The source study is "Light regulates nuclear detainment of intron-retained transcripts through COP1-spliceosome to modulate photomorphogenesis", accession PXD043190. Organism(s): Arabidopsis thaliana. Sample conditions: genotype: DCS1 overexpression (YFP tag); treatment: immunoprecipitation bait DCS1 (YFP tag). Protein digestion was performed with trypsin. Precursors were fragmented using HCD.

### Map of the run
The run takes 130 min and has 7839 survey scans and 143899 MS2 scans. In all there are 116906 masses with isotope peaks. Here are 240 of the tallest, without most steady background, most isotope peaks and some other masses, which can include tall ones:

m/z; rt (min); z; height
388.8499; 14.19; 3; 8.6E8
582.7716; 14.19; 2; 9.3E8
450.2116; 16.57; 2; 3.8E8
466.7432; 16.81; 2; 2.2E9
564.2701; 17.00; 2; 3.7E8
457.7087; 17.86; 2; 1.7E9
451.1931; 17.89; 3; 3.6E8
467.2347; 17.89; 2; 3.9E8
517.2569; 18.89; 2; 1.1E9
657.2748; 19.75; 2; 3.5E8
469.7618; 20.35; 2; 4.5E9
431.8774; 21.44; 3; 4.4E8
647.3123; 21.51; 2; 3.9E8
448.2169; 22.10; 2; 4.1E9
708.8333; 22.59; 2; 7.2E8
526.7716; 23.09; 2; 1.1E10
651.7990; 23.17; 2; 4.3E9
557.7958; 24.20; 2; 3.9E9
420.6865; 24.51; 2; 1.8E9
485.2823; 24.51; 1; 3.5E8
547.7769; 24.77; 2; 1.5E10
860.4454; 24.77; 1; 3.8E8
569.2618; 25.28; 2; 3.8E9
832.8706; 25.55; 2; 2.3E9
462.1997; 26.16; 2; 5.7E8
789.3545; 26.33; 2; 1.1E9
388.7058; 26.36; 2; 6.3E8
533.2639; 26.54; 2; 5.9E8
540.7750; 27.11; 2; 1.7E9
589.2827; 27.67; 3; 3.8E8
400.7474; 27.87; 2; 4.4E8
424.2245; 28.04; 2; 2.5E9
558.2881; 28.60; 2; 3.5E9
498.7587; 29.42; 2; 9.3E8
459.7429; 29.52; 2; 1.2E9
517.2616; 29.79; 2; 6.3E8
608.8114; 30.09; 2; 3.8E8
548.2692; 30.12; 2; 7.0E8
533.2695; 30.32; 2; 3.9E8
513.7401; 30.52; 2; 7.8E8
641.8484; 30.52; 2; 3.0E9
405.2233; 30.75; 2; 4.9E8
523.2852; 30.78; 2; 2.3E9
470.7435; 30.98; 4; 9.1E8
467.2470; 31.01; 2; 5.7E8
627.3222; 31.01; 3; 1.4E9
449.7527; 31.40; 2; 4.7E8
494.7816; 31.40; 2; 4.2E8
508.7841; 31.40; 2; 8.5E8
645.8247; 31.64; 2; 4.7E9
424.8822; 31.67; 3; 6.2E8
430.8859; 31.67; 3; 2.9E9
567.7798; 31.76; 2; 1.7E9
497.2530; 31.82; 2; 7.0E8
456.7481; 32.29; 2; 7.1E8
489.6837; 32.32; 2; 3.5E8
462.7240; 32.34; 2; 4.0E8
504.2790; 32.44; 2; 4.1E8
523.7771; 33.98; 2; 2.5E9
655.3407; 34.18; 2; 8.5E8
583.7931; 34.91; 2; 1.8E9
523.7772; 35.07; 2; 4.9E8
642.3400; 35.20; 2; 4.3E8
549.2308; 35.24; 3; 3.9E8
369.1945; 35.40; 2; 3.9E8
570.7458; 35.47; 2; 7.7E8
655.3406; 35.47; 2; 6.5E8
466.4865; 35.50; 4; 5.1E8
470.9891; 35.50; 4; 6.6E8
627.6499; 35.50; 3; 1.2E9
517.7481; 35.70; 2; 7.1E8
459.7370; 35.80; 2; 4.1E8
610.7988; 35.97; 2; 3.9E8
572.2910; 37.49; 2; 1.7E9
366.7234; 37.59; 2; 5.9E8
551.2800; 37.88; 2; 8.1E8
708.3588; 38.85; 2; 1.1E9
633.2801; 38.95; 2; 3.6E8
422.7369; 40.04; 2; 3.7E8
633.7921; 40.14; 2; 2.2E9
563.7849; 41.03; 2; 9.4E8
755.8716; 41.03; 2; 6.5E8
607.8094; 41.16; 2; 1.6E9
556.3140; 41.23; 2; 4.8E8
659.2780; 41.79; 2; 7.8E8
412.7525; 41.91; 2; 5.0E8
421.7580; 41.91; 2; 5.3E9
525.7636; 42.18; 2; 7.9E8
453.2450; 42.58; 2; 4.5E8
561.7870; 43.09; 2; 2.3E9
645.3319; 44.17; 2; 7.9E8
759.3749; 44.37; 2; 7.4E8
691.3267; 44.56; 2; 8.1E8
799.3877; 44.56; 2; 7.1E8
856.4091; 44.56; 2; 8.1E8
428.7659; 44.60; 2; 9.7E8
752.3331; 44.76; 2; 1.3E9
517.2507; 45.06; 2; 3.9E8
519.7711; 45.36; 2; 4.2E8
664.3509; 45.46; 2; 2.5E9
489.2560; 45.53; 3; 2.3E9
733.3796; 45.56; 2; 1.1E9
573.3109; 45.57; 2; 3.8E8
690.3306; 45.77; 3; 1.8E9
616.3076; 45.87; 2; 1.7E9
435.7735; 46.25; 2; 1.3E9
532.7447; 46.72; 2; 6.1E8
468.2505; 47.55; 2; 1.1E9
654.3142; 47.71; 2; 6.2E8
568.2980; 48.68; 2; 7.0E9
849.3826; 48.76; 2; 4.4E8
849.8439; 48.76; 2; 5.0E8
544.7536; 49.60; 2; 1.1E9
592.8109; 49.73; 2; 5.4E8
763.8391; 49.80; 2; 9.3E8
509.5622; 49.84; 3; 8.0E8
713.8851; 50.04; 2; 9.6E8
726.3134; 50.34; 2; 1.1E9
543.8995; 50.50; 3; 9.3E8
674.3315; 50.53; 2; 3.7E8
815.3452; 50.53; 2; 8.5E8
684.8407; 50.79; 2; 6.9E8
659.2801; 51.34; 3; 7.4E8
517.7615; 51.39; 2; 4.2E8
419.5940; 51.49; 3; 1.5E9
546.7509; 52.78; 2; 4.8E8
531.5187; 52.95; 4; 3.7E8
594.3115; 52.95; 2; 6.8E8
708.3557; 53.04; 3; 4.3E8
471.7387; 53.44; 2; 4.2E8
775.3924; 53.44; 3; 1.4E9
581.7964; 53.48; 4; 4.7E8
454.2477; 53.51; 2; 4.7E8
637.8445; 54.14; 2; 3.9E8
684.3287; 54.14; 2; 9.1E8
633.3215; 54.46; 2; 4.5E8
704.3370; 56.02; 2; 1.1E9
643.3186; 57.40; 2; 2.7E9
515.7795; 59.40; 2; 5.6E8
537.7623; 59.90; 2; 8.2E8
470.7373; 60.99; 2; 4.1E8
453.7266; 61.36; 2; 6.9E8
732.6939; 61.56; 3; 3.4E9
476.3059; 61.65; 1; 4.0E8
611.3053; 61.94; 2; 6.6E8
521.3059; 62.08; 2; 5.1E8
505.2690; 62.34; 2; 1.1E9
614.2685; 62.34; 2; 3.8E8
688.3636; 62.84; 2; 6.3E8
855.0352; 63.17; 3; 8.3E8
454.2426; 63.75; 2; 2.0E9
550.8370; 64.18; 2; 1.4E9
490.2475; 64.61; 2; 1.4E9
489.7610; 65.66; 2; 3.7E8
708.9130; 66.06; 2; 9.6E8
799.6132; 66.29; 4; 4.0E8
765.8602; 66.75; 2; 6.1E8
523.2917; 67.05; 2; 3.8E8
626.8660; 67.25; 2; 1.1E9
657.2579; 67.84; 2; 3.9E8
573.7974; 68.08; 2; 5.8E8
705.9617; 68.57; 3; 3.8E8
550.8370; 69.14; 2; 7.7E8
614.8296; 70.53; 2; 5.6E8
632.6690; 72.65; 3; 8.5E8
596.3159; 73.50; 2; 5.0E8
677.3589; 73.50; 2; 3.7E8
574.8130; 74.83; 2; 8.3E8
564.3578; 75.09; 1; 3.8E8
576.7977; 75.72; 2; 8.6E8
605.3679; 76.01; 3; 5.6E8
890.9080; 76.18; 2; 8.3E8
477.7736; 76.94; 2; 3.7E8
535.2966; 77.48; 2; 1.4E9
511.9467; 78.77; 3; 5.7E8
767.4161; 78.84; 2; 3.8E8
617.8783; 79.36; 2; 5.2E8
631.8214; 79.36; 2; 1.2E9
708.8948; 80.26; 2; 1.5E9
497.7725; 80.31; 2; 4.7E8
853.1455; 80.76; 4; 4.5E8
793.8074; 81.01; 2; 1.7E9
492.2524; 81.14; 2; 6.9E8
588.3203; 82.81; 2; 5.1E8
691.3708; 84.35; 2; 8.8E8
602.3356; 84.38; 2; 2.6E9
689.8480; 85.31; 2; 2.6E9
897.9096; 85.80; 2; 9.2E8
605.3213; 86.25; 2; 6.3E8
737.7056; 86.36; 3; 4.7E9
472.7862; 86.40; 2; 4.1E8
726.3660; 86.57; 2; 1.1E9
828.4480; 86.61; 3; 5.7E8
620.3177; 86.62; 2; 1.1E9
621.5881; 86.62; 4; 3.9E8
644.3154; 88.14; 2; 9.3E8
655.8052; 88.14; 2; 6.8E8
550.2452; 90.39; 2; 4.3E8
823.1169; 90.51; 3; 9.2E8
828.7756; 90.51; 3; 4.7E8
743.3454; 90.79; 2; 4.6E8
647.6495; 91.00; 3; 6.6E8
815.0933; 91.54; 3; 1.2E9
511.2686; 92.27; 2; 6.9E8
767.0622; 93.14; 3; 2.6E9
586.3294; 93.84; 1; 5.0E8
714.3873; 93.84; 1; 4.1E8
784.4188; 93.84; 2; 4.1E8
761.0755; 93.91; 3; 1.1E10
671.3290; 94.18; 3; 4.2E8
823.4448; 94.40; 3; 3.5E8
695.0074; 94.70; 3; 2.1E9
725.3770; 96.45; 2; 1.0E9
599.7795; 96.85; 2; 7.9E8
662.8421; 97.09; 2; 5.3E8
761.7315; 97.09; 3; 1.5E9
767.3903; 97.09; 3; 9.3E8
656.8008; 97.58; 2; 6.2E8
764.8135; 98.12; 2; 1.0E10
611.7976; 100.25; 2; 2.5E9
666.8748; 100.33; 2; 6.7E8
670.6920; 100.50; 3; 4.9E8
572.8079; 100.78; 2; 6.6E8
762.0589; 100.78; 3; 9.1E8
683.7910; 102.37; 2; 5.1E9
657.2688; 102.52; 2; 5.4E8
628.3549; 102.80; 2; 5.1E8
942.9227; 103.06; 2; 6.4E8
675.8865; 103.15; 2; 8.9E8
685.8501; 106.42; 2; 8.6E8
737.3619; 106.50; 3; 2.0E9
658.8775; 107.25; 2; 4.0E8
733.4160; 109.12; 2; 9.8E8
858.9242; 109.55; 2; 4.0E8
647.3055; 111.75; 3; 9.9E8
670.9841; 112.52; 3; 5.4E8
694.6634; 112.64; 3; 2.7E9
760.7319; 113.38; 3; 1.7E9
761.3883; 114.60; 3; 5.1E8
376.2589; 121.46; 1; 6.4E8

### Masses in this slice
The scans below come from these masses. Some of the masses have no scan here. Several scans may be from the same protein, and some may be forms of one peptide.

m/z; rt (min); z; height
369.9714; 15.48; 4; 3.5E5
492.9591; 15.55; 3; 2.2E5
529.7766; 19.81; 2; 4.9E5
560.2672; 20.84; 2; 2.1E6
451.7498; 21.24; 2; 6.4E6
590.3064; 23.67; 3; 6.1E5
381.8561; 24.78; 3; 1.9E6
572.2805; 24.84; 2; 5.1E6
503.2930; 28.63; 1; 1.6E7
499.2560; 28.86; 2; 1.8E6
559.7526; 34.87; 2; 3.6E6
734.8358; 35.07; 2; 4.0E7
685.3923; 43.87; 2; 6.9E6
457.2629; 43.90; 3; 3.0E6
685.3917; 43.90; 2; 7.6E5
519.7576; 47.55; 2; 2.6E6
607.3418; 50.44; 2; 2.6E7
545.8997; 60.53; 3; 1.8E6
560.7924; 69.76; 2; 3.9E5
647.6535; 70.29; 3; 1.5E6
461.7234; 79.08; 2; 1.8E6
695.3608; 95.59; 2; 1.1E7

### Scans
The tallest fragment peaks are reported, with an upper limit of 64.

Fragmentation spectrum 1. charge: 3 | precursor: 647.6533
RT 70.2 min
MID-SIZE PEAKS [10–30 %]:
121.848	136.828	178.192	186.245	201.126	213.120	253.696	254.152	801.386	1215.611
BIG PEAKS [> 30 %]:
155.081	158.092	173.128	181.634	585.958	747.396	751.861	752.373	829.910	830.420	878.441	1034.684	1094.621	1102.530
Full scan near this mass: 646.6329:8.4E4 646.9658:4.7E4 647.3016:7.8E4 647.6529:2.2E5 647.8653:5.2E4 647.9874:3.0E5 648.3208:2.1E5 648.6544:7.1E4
Annotated peaks:
158.092 → a2
254.152 → int. PGV
585.958 → y17^3+
747.396 → y7
751.861 → y14^2+
801.386 → y15^2+
829.910 → y16^2+
830.420 → y16^2+ isotope
878.441 → y8
1102.530 → y10
1215.611 → y11
Likeliest peptide: NAPGVTADISHMDTSAVVR
Match confidence: 90%

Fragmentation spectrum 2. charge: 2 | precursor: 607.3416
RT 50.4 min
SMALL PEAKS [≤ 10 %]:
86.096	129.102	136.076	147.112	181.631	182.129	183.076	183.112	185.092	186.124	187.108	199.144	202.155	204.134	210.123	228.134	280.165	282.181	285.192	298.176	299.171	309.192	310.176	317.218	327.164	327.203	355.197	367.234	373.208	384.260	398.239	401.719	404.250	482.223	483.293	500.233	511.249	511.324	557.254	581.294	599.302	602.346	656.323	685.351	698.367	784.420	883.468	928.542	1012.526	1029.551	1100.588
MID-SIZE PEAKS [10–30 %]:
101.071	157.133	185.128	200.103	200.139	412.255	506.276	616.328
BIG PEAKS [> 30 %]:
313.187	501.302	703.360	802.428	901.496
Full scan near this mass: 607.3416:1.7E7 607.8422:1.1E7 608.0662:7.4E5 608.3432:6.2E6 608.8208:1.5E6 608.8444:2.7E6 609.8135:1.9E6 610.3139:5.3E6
Annotated peaks:
86.096 → imm(L/I)
101.071 → imm(Q)
129.102 → y1-H2O
147.112 → y1
157.133 → a2
185.092 → int. PS
185.128 → b2
186.124 → y2-H2O
187.108 → y2-NH3
199.144 → int. VV
200.103 → int. AQ
200.139 → int. QV-CO
204.134 → y2
228.134 → int. QV
280.165 → int. PSL-H2O
285.192 → a3
298.176 → int. PSL
299.171 → int. AQV
313.187 → b3
317.218 → y3
327.203 → int. QVV
355.197 → int. PSLG
384.260 → a4
398.239 → int. AQVV
401.719 → y8^2+
404.250 → y4
412.255 → b4
483.293 → y5-H2O
501.302 → y5
506.276 → y10-H2O^2+
511.324 → b5
599.302 → y6-NH3
616.328 → y6
685.351 → y7-H2O
703.360 → y7
784.420 → y8-H2O
802.428 → y8
901.496 → y9
1012.526 → y10-NH3
1029.551 → y10
1100.588 → y11
Likeliest peptide: LAQVVSDPSLGK
Match confidence: 99%

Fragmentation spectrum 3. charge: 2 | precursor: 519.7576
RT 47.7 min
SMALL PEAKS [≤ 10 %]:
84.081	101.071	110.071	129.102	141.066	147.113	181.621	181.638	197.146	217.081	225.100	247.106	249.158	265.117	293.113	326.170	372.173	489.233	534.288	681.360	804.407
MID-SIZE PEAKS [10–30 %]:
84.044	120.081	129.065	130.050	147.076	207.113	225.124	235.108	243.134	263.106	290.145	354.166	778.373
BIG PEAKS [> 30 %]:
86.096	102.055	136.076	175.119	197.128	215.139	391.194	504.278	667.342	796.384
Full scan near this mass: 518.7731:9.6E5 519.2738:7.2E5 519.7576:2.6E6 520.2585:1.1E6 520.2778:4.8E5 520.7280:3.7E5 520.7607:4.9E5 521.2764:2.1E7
Annotated peaks:
84.044 → imm(E-H2O)
86.096 → imm(L/I)
102.055 → a1
136.076 → imm(Y)
175.119 → y1
215.139 → a2
217.081 → int. TD
225.124 → b2-H2O
243.134 → b2
265.117 → int. EY-CO
290.145 → y2
293.113 → int. EY
354.166 → b3-H2O
372.173 → b3
391.194 → y3
504.278 → y4
667.342 → y5
778.373 → y6-H2O
796.384 → y6
Likeliest peptide: EIEYLTDR
Match confidence: 99%

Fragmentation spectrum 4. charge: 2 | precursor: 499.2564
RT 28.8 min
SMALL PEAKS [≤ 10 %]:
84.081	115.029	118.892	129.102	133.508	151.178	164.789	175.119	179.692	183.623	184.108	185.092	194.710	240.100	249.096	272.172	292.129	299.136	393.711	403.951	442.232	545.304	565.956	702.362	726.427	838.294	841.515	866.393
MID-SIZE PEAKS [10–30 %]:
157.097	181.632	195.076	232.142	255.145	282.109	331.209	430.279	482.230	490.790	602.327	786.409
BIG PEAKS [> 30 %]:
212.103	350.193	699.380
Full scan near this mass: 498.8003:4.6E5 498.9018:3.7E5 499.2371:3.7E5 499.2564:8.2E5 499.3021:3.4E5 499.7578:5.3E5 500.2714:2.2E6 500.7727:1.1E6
Annotated peaks:
129.102 → int. VG-CO
157.097 → int. VG
175.119 → y1
184.108 → a2
185.092 → int. PS
195.076 → b2-NH3
212.103 → b2
232.142 → y2
282.109 → b3-NH3
299.136 → b3
331.209 → y3
350.193 → y7^2+
393.711 → y8^2+
430.279 → y4
442.232 → y9^2+
545.304 → y5
602.327 → y6
699.380 → y7
786.409 → y8
Likeliest peptide: NPSPGDVVGR
Match confidence: 99%

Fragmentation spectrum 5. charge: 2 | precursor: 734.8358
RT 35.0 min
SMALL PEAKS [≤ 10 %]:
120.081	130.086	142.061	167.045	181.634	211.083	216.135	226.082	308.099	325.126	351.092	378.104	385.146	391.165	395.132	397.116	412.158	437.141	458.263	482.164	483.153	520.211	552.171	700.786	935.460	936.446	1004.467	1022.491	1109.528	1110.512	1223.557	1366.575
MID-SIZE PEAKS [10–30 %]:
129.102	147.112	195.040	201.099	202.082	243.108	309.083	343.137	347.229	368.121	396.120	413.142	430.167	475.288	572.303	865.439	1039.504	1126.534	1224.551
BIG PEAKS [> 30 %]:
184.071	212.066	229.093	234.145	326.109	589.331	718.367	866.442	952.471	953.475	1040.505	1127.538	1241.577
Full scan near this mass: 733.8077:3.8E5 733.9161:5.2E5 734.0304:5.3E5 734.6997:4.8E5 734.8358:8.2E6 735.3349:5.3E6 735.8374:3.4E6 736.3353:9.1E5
Annotated peaks:
120.081 → imm(F)
129.102 → y1-H2O
130.086 → y1-NH3
147.112 → y1
184.071 → int. NS-H2O
201.099 → a2
202.082 → int. NS
211.083 → b2-H2O
212.066 → b2-NH3
216.135 → y2-H2O
229.093 → b2
234.145 → y2
243.108 → int. NQ
325.126 → b3-H2O
326.109 → b3-NH3
343.137 → b3
347.229 → y3
412.158 → b4-H2O
413.142 → b4-NH3
430.167 → b4
458.263 → y4-NH3
475.288 → y4
572.303 → y5-NH3
589.331 → y5
718.367 → y6
865.439 → y7
952.471 → y8
1039.504 → y9
1126.534 → y10
1223.557 → y11-NH3
Likeliest peptide: NNNSSSFENQLSK
Match confidence: 99%

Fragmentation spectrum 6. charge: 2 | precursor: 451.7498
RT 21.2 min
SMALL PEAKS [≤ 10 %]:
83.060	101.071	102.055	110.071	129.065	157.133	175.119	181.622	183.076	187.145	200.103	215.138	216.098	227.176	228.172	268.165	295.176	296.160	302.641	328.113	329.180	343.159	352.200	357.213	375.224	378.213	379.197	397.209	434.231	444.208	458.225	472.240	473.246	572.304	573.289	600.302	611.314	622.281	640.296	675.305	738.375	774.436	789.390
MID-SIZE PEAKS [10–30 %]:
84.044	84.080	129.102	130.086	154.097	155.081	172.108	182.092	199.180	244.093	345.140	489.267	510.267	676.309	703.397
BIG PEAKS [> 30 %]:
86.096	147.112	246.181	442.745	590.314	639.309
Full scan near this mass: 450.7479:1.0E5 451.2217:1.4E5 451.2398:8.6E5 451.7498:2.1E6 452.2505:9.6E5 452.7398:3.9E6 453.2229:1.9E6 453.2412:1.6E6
Annotated peaks:
84.044 → imm(E-H2O)
84.080 → imm(K-NH3)
86.096 → imm(L/I)
101.071 → a1
102.055 → imm(E)
129.102 → y1-H2O
130.086 → y1-NH3
147.112 → y1
172.108 → a2
182.092 → b2-H2O
183.076 → b2-NH3
187.145 → int. LT-CO
200.103 → b2
215.138 → int. LT
216.098 → int. TN
228.172 → y2-H2O
244.093 → int. NE
246.181 → y2
295.176 → b3-H2O
296.160 → b3-NH3
329.180 → int. LTN
343.159 → int. NEV
345.140 → int. TNE
352.200 → y6^2+
357.213 → y3-H2O
375.224 → y3
397.209 → b4-NH3
442.745 → parent-H2O^2+
444.208 → int. TNEV
458.225 → int. LTNE
472.240 → y4-NH3
489.267 → y4
510.267 → b5-H2O
572.304 → y5-H2O
573.289 → y5-NH3
590.314 → y5
639.309 → b6-H2O
640.296 → b6-NH3
703.397 → y6
738.375 → b7-H2O
774.436 → y7
Likeliest peptide: QALTNEVK
Match confidence: 99%

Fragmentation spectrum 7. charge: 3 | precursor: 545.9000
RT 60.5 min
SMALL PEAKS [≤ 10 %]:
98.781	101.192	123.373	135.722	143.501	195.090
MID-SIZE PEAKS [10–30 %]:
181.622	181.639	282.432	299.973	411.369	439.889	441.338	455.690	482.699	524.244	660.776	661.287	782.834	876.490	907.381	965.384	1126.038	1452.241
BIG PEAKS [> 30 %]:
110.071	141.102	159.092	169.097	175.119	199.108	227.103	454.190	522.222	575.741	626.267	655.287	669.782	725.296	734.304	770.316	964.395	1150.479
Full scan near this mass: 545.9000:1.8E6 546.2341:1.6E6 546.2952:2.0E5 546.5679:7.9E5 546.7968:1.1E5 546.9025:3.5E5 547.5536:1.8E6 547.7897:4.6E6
Annotated peaks:
110.071 → imm(H)
141.102 → a2
159.092 → imm(W)
169.097 → b2
175.119 → y1
195.090 → int. GH
199.108 → int. PE-CO
227.103 → int. PE
454.190 → y7^2+
482.699 → y8^2+
522.222 → y13^3+
524.244 → y4
575.741 → y9^2+
626.267 → y10^2+
655.287 → y5
660.776 → y11-H2O^2+
669.782 → y11^2+
725.296 → y12-H2O^2+
734.304 → y12^2+
770.316 → y6
782.834 → y13^2+
907.381 → y7
964.395 → y8
1150.479 → y9
Likeliest peptide: APESTWGHDMFSDR
Match confidence: 99%

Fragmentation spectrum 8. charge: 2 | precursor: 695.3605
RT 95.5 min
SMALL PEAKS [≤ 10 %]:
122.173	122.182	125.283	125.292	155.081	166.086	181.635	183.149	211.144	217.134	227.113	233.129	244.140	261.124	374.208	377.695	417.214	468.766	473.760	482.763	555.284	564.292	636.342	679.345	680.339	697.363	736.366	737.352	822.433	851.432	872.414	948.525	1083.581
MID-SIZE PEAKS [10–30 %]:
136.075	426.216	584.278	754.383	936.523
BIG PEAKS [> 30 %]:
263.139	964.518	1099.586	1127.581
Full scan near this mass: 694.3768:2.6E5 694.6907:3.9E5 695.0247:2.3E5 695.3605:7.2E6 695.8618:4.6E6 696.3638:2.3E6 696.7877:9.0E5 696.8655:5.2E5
Annotated peaks:
136.075 → imm(Y)
155.081 → int. GP
166.086 → y1
183.149 → int. PL-CO
211.144 → int. PL
227.113 → b2-NH3
233.129 → int. YP-CO
244.140 → b2
261.124 → int. YP
263.139 → y2
374.208 → int. PLY
377.695 → b8^2+
417.214 → b9-H2O^2+
473.760 → b10-H2O^2+
482.763 → b10^2+
555.284 → b11-H2O^2+
564.292 → b11^2+
584.278 → b6
636.342 → y5
679.345 → b7-H2O
680.339 → b7-NH3
697.363 → b7
736.366 → b8-H2O
737.352 → b8-NH3
754.383 → b8
851.432 → b9
936.523 → a10
964.518 → b10
1099.586 → a11
1127.581 → b11
Likeliest peptide: SRPAGDLGPLYPF
Match confidence: 99%

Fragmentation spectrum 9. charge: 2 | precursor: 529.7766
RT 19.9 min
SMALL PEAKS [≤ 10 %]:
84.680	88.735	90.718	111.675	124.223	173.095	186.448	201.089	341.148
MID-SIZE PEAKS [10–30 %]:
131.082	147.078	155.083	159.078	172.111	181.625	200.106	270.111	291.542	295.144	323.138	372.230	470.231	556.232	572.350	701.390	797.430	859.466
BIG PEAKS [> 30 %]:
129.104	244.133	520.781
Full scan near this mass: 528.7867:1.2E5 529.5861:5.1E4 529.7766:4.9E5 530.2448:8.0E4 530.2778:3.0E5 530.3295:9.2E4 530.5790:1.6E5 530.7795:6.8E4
Annotated peaks:
131.082 → int. AS-CO
147.078 → y1
159.078 → int. AS
172.111 → a2
173.095 → int. AE-CO
200.106 → b2
201.089 → int. AE
244.133 → y2
270.111 → b3-NH3
341.148 → b4-NH3
372.230 → y3
520.781 → parent-H2O^2+
572.350 → y5
701.390 → y6
797.430 → b8-H2O
859.466 → y8
Likeliest peptide: QASAESIKPQ
Match confidence: 99%

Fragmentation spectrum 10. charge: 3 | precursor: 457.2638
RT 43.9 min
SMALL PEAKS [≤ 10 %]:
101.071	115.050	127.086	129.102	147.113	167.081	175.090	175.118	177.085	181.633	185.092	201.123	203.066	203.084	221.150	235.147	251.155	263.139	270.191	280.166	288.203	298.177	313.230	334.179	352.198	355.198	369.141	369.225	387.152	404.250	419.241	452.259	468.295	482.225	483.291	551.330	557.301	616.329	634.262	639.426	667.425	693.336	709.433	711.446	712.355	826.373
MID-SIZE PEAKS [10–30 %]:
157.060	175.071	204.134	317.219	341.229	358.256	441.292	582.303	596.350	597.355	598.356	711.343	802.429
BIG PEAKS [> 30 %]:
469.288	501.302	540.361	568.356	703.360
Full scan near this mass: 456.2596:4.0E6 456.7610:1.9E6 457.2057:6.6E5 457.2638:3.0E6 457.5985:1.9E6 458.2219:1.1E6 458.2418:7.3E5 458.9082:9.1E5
Against scan 2, this peptide measures about 156.10 Da heavier. The peaks in common include that scan's y1, y2, y3, y4, y5, y6, y7 and y8. Shifted by that mass: scan 2's b2 to 341.229 (b3 here), b3 to 469.288 (b4 here), b4 to 568.356 (b5 here), b5 to 667.425 (b6 here).
Annotated peaks:
101.071 → imm(Q)
127.086 → b2-NH3^2+
129.102 → y1-H2O
147.113 → y1
167.081 → int. PS-H2O
175.071 → int. SD-CO
185.092 → int. PS
201.123 → int. SL
203.066 → int. SD
204.134 → y2
235.147 → b4^2+
251.155 → y5^2+
270.191 → b2
280.166 → int. PSL-H2O
298.177 → int. PSL
313.230 → a3
317.219 → y3
341.229 → b3
355.198 → int. PSLG
387.152 → int. SDPS
404.250 → y4
441.292 → a4
452.259 → b4-NH3
469.288 → b4
483.291 → y5-H2O
501.302 → y5
540.361 → a5
551.330 → b5-NH3
568.356 → b5
616.329 → y6
639.426 → a6
667.425 → b6
703.360 → y7
802.429 → y8
Likeliest peptide: RLAQVVSDPSLGK
Match confidence: 99%

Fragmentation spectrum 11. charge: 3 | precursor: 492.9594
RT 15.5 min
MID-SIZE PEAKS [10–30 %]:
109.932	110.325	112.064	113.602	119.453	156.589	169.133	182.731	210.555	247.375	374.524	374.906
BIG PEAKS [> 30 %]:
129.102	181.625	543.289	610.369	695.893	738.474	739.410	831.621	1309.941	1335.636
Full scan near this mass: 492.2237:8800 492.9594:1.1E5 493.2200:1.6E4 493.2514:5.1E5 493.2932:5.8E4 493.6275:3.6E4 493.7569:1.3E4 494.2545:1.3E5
Annotated peaks:
543.289 → y5
610.369 → b5
738.474 → b6
739.410 → y7
Likeliest peptide: RKPVEKPVAAPER
Match confidence: 90%

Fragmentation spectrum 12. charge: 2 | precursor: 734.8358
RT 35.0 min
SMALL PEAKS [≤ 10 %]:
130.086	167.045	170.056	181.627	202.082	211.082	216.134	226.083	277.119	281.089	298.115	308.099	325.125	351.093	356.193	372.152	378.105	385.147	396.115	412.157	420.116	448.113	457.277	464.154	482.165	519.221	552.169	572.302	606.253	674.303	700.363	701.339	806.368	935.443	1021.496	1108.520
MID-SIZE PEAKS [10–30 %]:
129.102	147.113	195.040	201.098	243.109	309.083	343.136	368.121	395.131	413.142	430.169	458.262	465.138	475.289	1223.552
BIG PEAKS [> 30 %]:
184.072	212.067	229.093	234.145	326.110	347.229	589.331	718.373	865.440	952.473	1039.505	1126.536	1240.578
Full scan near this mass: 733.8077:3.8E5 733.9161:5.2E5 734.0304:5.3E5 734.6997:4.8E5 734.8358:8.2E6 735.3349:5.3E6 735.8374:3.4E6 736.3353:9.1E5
Same precursor as scan 5 and at about the same time. Recurring here: that scan's y3, y4, y5, y6, y7, y8, y9 and y10.
Annotated peaks:
129.102 → y1-H2O
130.086 → y1-NH3
147.113 → y1
184.072 → int. NS-H2O
201.098 → a2
202.082 → int. NS
211.082 → b2-H2O
212.067 → b2-NH3
216.134 → y2-H2O
229.093 → b2
234.145 → y2
243.109 → int. NQ
277.119 → int. FE
325.125 → b3-H2O
326.110 → b3-NH3
343.136 → b3
347.229 → y3
356.193 → int. NQL
372.152 → int. ENQ
412.157 → b4-H2O
413.142 → b4-NH3
430.169 → b4
457.277 → y4-H2O
458.262 → y4-NH3
475.289 → y4
519.221 → int. FENQ
572.302 → y5-NH3
589.331 → y5
700.363 → y6-H2O
718.373 → y6
865.440 → y7
935.443 → y8-NH3
952.473 → y8
1021.496 → y9-H2O
1039.505 → y9
1108.520 → y10-H2O
1126.536 → y10
1223.552 → y11-NH3
1240.578 → y11
Likeliest peptide: NNNSSSFENQLSK
Match confidence: 99%

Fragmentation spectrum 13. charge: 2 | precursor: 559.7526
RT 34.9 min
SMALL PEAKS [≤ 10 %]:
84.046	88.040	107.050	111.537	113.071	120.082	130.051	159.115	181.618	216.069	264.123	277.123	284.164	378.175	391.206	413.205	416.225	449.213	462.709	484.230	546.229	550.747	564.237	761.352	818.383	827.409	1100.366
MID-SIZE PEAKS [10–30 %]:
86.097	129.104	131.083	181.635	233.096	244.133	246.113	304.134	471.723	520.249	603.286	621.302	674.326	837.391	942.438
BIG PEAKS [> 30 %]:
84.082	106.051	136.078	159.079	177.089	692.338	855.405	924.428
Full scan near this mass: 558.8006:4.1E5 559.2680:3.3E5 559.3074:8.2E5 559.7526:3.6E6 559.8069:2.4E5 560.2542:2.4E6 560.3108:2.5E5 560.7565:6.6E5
Annotated peaks:
84.046 → imm(E-H2O)
84.082 → imm(K-NH3)
88.040 → y1-H2O
106.051 → y1
120.082 → imm(F)
136.078 → imm(Y)
159.079 → y2-H2O
177.089 → y2
244.133 → b2
246.113 → y3-H2O
264.123 → y3
277.123 → int. FE
391.206 → b3
449.213 → int. FETA
462.709 → b8-H2O^2+
471.723 → b8^2+
520.249 → b4
603.286 → b5-H2O
621.302 → b5
674.326 → b6-H2O
692.338 → b6
827.409 → a7
837.391 → b7-H2O
855.405 → b7
924.428 → b8-H2O
942.438 → b8
Likeliest peptide: KDFETAYSAS
Match confidence: 99%

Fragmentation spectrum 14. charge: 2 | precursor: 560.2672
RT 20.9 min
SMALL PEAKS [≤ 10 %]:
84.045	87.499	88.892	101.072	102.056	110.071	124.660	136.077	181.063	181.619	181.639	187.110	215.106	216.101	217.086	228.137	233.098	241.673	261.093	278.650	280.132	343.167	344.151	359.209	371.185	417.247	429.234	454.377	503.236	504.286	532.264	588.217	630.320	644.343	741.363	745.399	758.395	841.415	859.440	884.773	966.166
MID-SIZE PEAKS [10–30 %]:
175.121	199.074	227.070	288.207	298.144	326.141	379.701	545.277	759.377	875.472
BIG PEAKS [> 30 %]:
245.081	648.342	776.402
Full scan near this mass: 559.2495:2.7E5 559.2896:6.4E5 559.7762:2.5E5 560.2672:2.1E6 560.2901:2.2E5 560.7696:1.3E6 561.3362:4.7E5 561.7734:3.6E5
Annotated peaks:
84.045 → imm(E-H2O)
101.072 → imm(Q)
102.056 → a1
175.121 → y1
187.110 → int. DV-CO
215.106 → int. DV
216.101 → int. QS
217.086 → a2
227.070 → b2-H2O
228.137 → int. VQ
245.081 → b2
288.207 → y2
326.141 → b3-H2O
343.167 → int. DVQ
344.151 → b3
379.701 → y7-H2O^2+
429.234 → y8-H2O^2+
504.286 → y4
648.342 → y6
758.395 → y7-H2O
759.377 → y7-NH3
776.402 → y7
875.472 → y8
Likeliest peptide: EDVQSGSEIR
Match confidence: 99%

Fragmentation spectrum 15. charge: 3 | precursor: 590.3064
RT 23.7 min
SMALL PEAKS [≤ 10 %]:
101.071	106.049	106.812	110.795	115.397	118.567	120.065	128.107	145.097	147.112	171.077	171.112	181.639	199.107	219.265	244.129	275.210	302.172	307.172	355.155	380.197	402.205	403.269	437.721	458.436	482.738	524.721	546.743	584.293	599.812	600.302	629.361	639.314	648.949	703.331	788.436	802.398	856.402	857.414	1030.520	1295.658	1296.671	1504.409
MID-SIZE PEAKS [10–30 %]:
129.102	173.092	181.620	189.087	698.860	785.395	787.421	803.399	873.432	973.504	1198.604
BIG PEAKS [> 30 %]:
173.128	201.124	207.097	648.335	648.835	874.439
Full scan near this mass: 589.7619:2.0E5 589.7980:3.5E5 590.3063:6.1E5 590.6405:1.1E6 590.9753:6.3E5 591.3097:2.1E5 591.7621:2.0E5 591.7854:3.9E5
Annotated peaks:
101.071 → imm(Q)
129.102 → y1-H2O
145.097 → int. TA-CO
147.112 → y1
171.112 → int. TP-CO
173.092 → int. TA
173.128 → a2
199.107 → int. TP
201.124 → b2
275.210 → y2
302.172 → b3
380.197 → int. PPAN
403.269 → y3
599.812 → y11^2+
629.361 → y5
648.335 → y12^2+
648.835 → y12^2+ isotope
698.860 → y13^2+
787.421 → y7
803.399 → b16-NH3^2+
1030.520 → y9
1198.604 → y11
1295.658 → y12
1296.671 → y12 isotope
Likeliest peptide: TVTATPPANEASPEQKK
Match confidence: 99%

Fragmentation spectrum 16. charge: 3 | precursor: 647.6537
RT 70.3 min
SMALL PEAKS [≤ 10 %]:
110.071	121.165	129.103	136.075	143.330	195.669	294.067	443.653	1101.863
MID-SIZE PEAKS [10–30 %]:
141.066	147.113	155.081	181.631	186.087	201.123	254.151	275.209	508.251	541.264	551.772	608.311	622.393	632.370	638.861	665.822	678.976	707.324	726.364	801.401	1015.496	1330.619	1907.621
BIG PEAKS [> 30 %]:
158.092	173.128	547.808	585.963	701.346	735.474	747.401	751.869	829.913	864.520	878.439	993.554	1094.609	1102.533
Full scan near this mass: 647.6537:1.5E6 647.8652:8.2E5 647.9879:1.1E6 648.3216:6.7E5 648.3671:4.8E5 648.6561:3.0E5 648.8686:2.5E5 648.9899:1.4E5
The same precursor as scan 1 and at about the same time. Shared peaks include that scan's y7, y8, y10, y14^2+, y15^2+, y16^2+ and y17^3+.
Annotated peaks:
110.071 → imm(H)
155.081 → int. PG
158.092 → a2
173.128 → int. VT-CO
186.087 → b2
201.123 → int. VT
254.151 → int. PGV
508.251 → y9^2+
541.264 → int. PGVTAD
551.772 → y10^2+
585.963 → y17^3+
608.311 → y11^2+
632.370 → y6
665.822 → y12^2+
701.346 → y13^2+
747.401 → y7
751.869 → y14^2+
801.401 → y15^2+
829.913 → y16^2+
878.439 → y8
1015.496 → y9
1102.533 → y10
Likeliest peptide: NAPGVTADISHMDTSAVVR
Match confidence: 99%

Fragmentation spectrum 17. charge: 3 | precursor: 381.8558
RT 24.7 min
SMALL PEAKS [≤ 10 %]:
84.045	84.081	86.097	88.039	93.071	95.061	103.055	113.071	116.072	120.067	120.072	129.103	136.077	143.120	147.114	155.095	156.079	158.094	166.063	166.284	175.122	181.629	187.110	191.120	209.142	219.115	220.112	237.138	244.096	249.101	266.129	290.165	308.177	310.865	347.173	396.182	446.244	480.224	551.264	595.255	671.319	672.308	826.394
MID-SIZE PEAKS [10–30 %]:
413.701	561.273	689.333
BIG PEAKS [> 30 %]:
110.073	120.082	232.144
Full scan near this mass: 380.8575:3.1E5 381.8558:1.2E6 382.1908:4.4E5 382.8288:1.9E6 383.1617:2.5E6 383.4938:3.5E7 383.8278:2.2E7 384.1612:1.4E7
Annotated peaks:
84.045 → imm(Q-NH3)
88.039 → imm(D)
110.073 → imm(H)
120.082 → imm(F)
158.094 → y1-NH3
175.122 → y1
191.120 → a2
209.142 → int. VH-CO
219.115 → b2
232.144 → y2
237.138 → int. VH
244.096 → int. QD
266.129 → int. HQ
308.177 → int. AVH
347.173 → y3
413.701 → y7^2+
446.244 → y4
561.273 → y5
671.319 → y6-H2O
672.308 → y6-NH3
689.333 → y6
826.394 → y7
Likeliest peptide: FAVHQDVDGR
Match confidence: 99%

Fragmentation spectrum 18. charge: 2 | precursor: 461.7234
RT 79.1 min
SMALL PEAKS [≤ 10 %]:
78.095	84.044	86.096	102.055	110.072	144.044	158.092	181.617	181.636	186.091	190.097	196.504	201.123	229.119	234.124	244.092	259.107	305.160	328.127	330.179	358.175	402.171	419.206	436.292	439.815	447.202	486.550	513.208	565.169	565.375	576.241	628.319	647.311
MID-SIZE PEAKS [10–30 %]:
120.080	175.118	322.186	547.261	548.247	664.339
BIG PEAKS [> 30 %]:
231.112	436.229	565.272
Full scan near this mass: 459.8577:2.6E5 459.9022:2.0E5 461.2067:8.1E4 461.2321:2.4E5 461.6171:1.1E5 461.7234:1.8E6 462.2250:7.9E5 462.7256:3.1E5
Annotated peaks:
84.044 → a1
102.055 → imm(E)
120.080 → imm(F)
158.092 → y1-NH3
175.118 → y1
201.123 → int. VE-CO
229.119 → int. VE
231.112 → a2
244.092 → int. EN
259.107 → b2
305.160 → y2-NH3
322.186 → y2
330.179 → a3
358.175 → b3
419.206 → y3-NH3
436.229 → y3
547.261 → y4-H2O
548.247 → y4-NH3
565.272 → y4
647.311 → y5-NH3
664.339 → y5
Likeliest peptide: [Gln->pyro-Glu]-QFVENFR
Match confidence: 99%

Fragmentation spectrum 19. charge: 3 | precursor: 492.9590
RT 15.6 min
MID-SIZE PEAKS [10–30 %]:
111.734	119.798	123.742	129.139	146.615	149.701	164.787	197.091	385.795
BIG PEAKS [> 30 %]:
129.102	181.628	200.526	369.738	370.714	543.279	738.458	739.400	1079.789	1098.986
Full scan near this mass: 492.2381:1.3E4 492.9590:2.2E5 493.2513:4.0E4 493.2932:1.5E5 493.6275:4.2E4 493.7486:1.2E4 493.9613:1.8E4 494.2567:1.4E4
Same precursor as scan 11 and at about the same time. Recurring here: that scan's b6, y5 and y7.
Annotated peaks:
369.738 → b6^2+
543.279 → y5
738.458 → b6
739.400 → y7
Likeliest peptide: RKPVEKPVAAPER
Match confidence: 60%

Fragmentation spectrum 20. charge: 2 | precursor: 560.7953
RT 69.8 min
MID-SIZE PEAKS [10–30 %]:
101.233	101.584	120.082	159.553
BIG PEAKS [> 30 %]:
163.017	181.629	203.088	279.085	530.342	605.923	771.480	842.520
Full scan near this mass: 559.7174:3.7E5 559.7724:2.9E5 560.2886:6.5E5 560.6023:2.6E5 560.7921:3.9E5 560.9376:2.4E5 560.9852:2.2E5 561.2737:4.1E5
Annotated peaks:
279.085 → b2
771.480 → y6
842.520 → y7
Likeliest peptide: MM[Oxidation]AQIEILR
Match confidence: 30%
Next best: M[Oxidation]MAQIEILR - 20%
Same sequence; the site is what is uncertain.

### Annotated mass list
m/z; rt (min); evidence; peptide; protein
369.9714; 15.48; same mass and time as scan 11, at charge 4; RKPVEKPVAAPER; Nuclear transport factor 2 (NTF2) family protein with RNA binding (RRM-RBD-RNP motifs) domain-containing protein (F4IT98)
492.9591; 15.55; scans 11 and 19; RKPVEKPVAAPER; Nuclear transport factor 2 (NTF2) family protein with RNA binding (RRM-RBD-RNP motifs) domain-containing protein (F4IT98)
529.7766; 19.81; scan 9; QASAESIKPQ; Nuclear transport factor 2 (NTF2) family protein with RNA binding (RRM-RBD-RNP motifs) domain-containing protein (F4IT98)
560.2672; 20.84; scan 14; EDVQSGSEIR; At3g58610
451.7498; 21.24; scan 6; QALTNEVK; RPS5B
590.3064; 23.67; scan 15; TVTATPPANEASPEQKK; PORC
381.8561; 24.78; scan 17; FAVHQDVDGR; At3g58610
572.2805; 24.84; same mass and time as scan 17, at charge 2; FAVHQDVDGR; At3g58610
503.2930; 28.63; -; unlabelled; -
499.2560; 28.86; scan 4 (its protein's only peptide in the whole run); NPSPGDVVGR; DEGP8 (rests on one peptide)
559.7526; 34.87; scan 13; KDFETAYSAS; At3g58610
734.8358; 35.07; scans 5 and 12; NNNSSSFENQLSK; PORC
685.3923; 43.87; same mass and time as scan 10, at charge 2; RLAQVVSDPSLGK; PORC
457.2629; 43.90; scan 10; RLAQVVSDPSLGK; PORC
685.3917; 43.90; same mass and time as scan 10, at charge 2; RLAQVVSDPSLGK; PORC
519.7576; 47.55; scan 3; EIEYLTDR; PMDH1
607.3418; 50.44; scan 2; LAQVVSDPSLGK; PORC
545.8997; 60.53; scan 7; APESTWGHDMFSDR; ALY1
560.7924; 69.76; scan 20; MM[Oxidation]AQIEILR (only a guess); At3g58610, if the peptide is right
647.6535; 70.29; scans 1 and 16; NAPGVTADISHMDTSAVVR; PMDH1
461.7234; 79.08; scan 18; [Gln->pyro-Glu]-QFVENFR; PORC
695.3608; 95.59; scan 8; SRPAGDLGPLYPF; At3g58610

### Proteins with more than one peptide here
- Scans 1, 3 and 16: 2 peptides of Malate dehydrogenase 1, peroxisomal (PMDH1, O82399). These scans cover residues 78-96 and 240-247 of its 354 residues.
- Scans 2, 5, 10, 12, 15 and 18: 5 peptides of Protochlorophyllide reductase C, chloroplastic (PORC, O48741). These scans cover residues 69-85, 156-162, 347-359 and 367-379 of its 401 residues.
- Scans 8, 13, 14 and 17: 4 peptides of Ketol-acid reductoisomerase, chloroplastic (At3g58610, Q05758). These scans cover residues 271-280, 376-385, 398-407 and 445-457 of its 591 residues. Scan 20 may belong here too.
- Scans 9 and 11: 2 peptides of Nuclear transport factor 2 (NTF2) family protein with RNA binding (RRM-RBD-RNP motifs) domain-containing protein (At2g03640, F4IT98). These scans cover residues 241-253 and 262-271 of its 453 residues. Scan 19 may belong here too.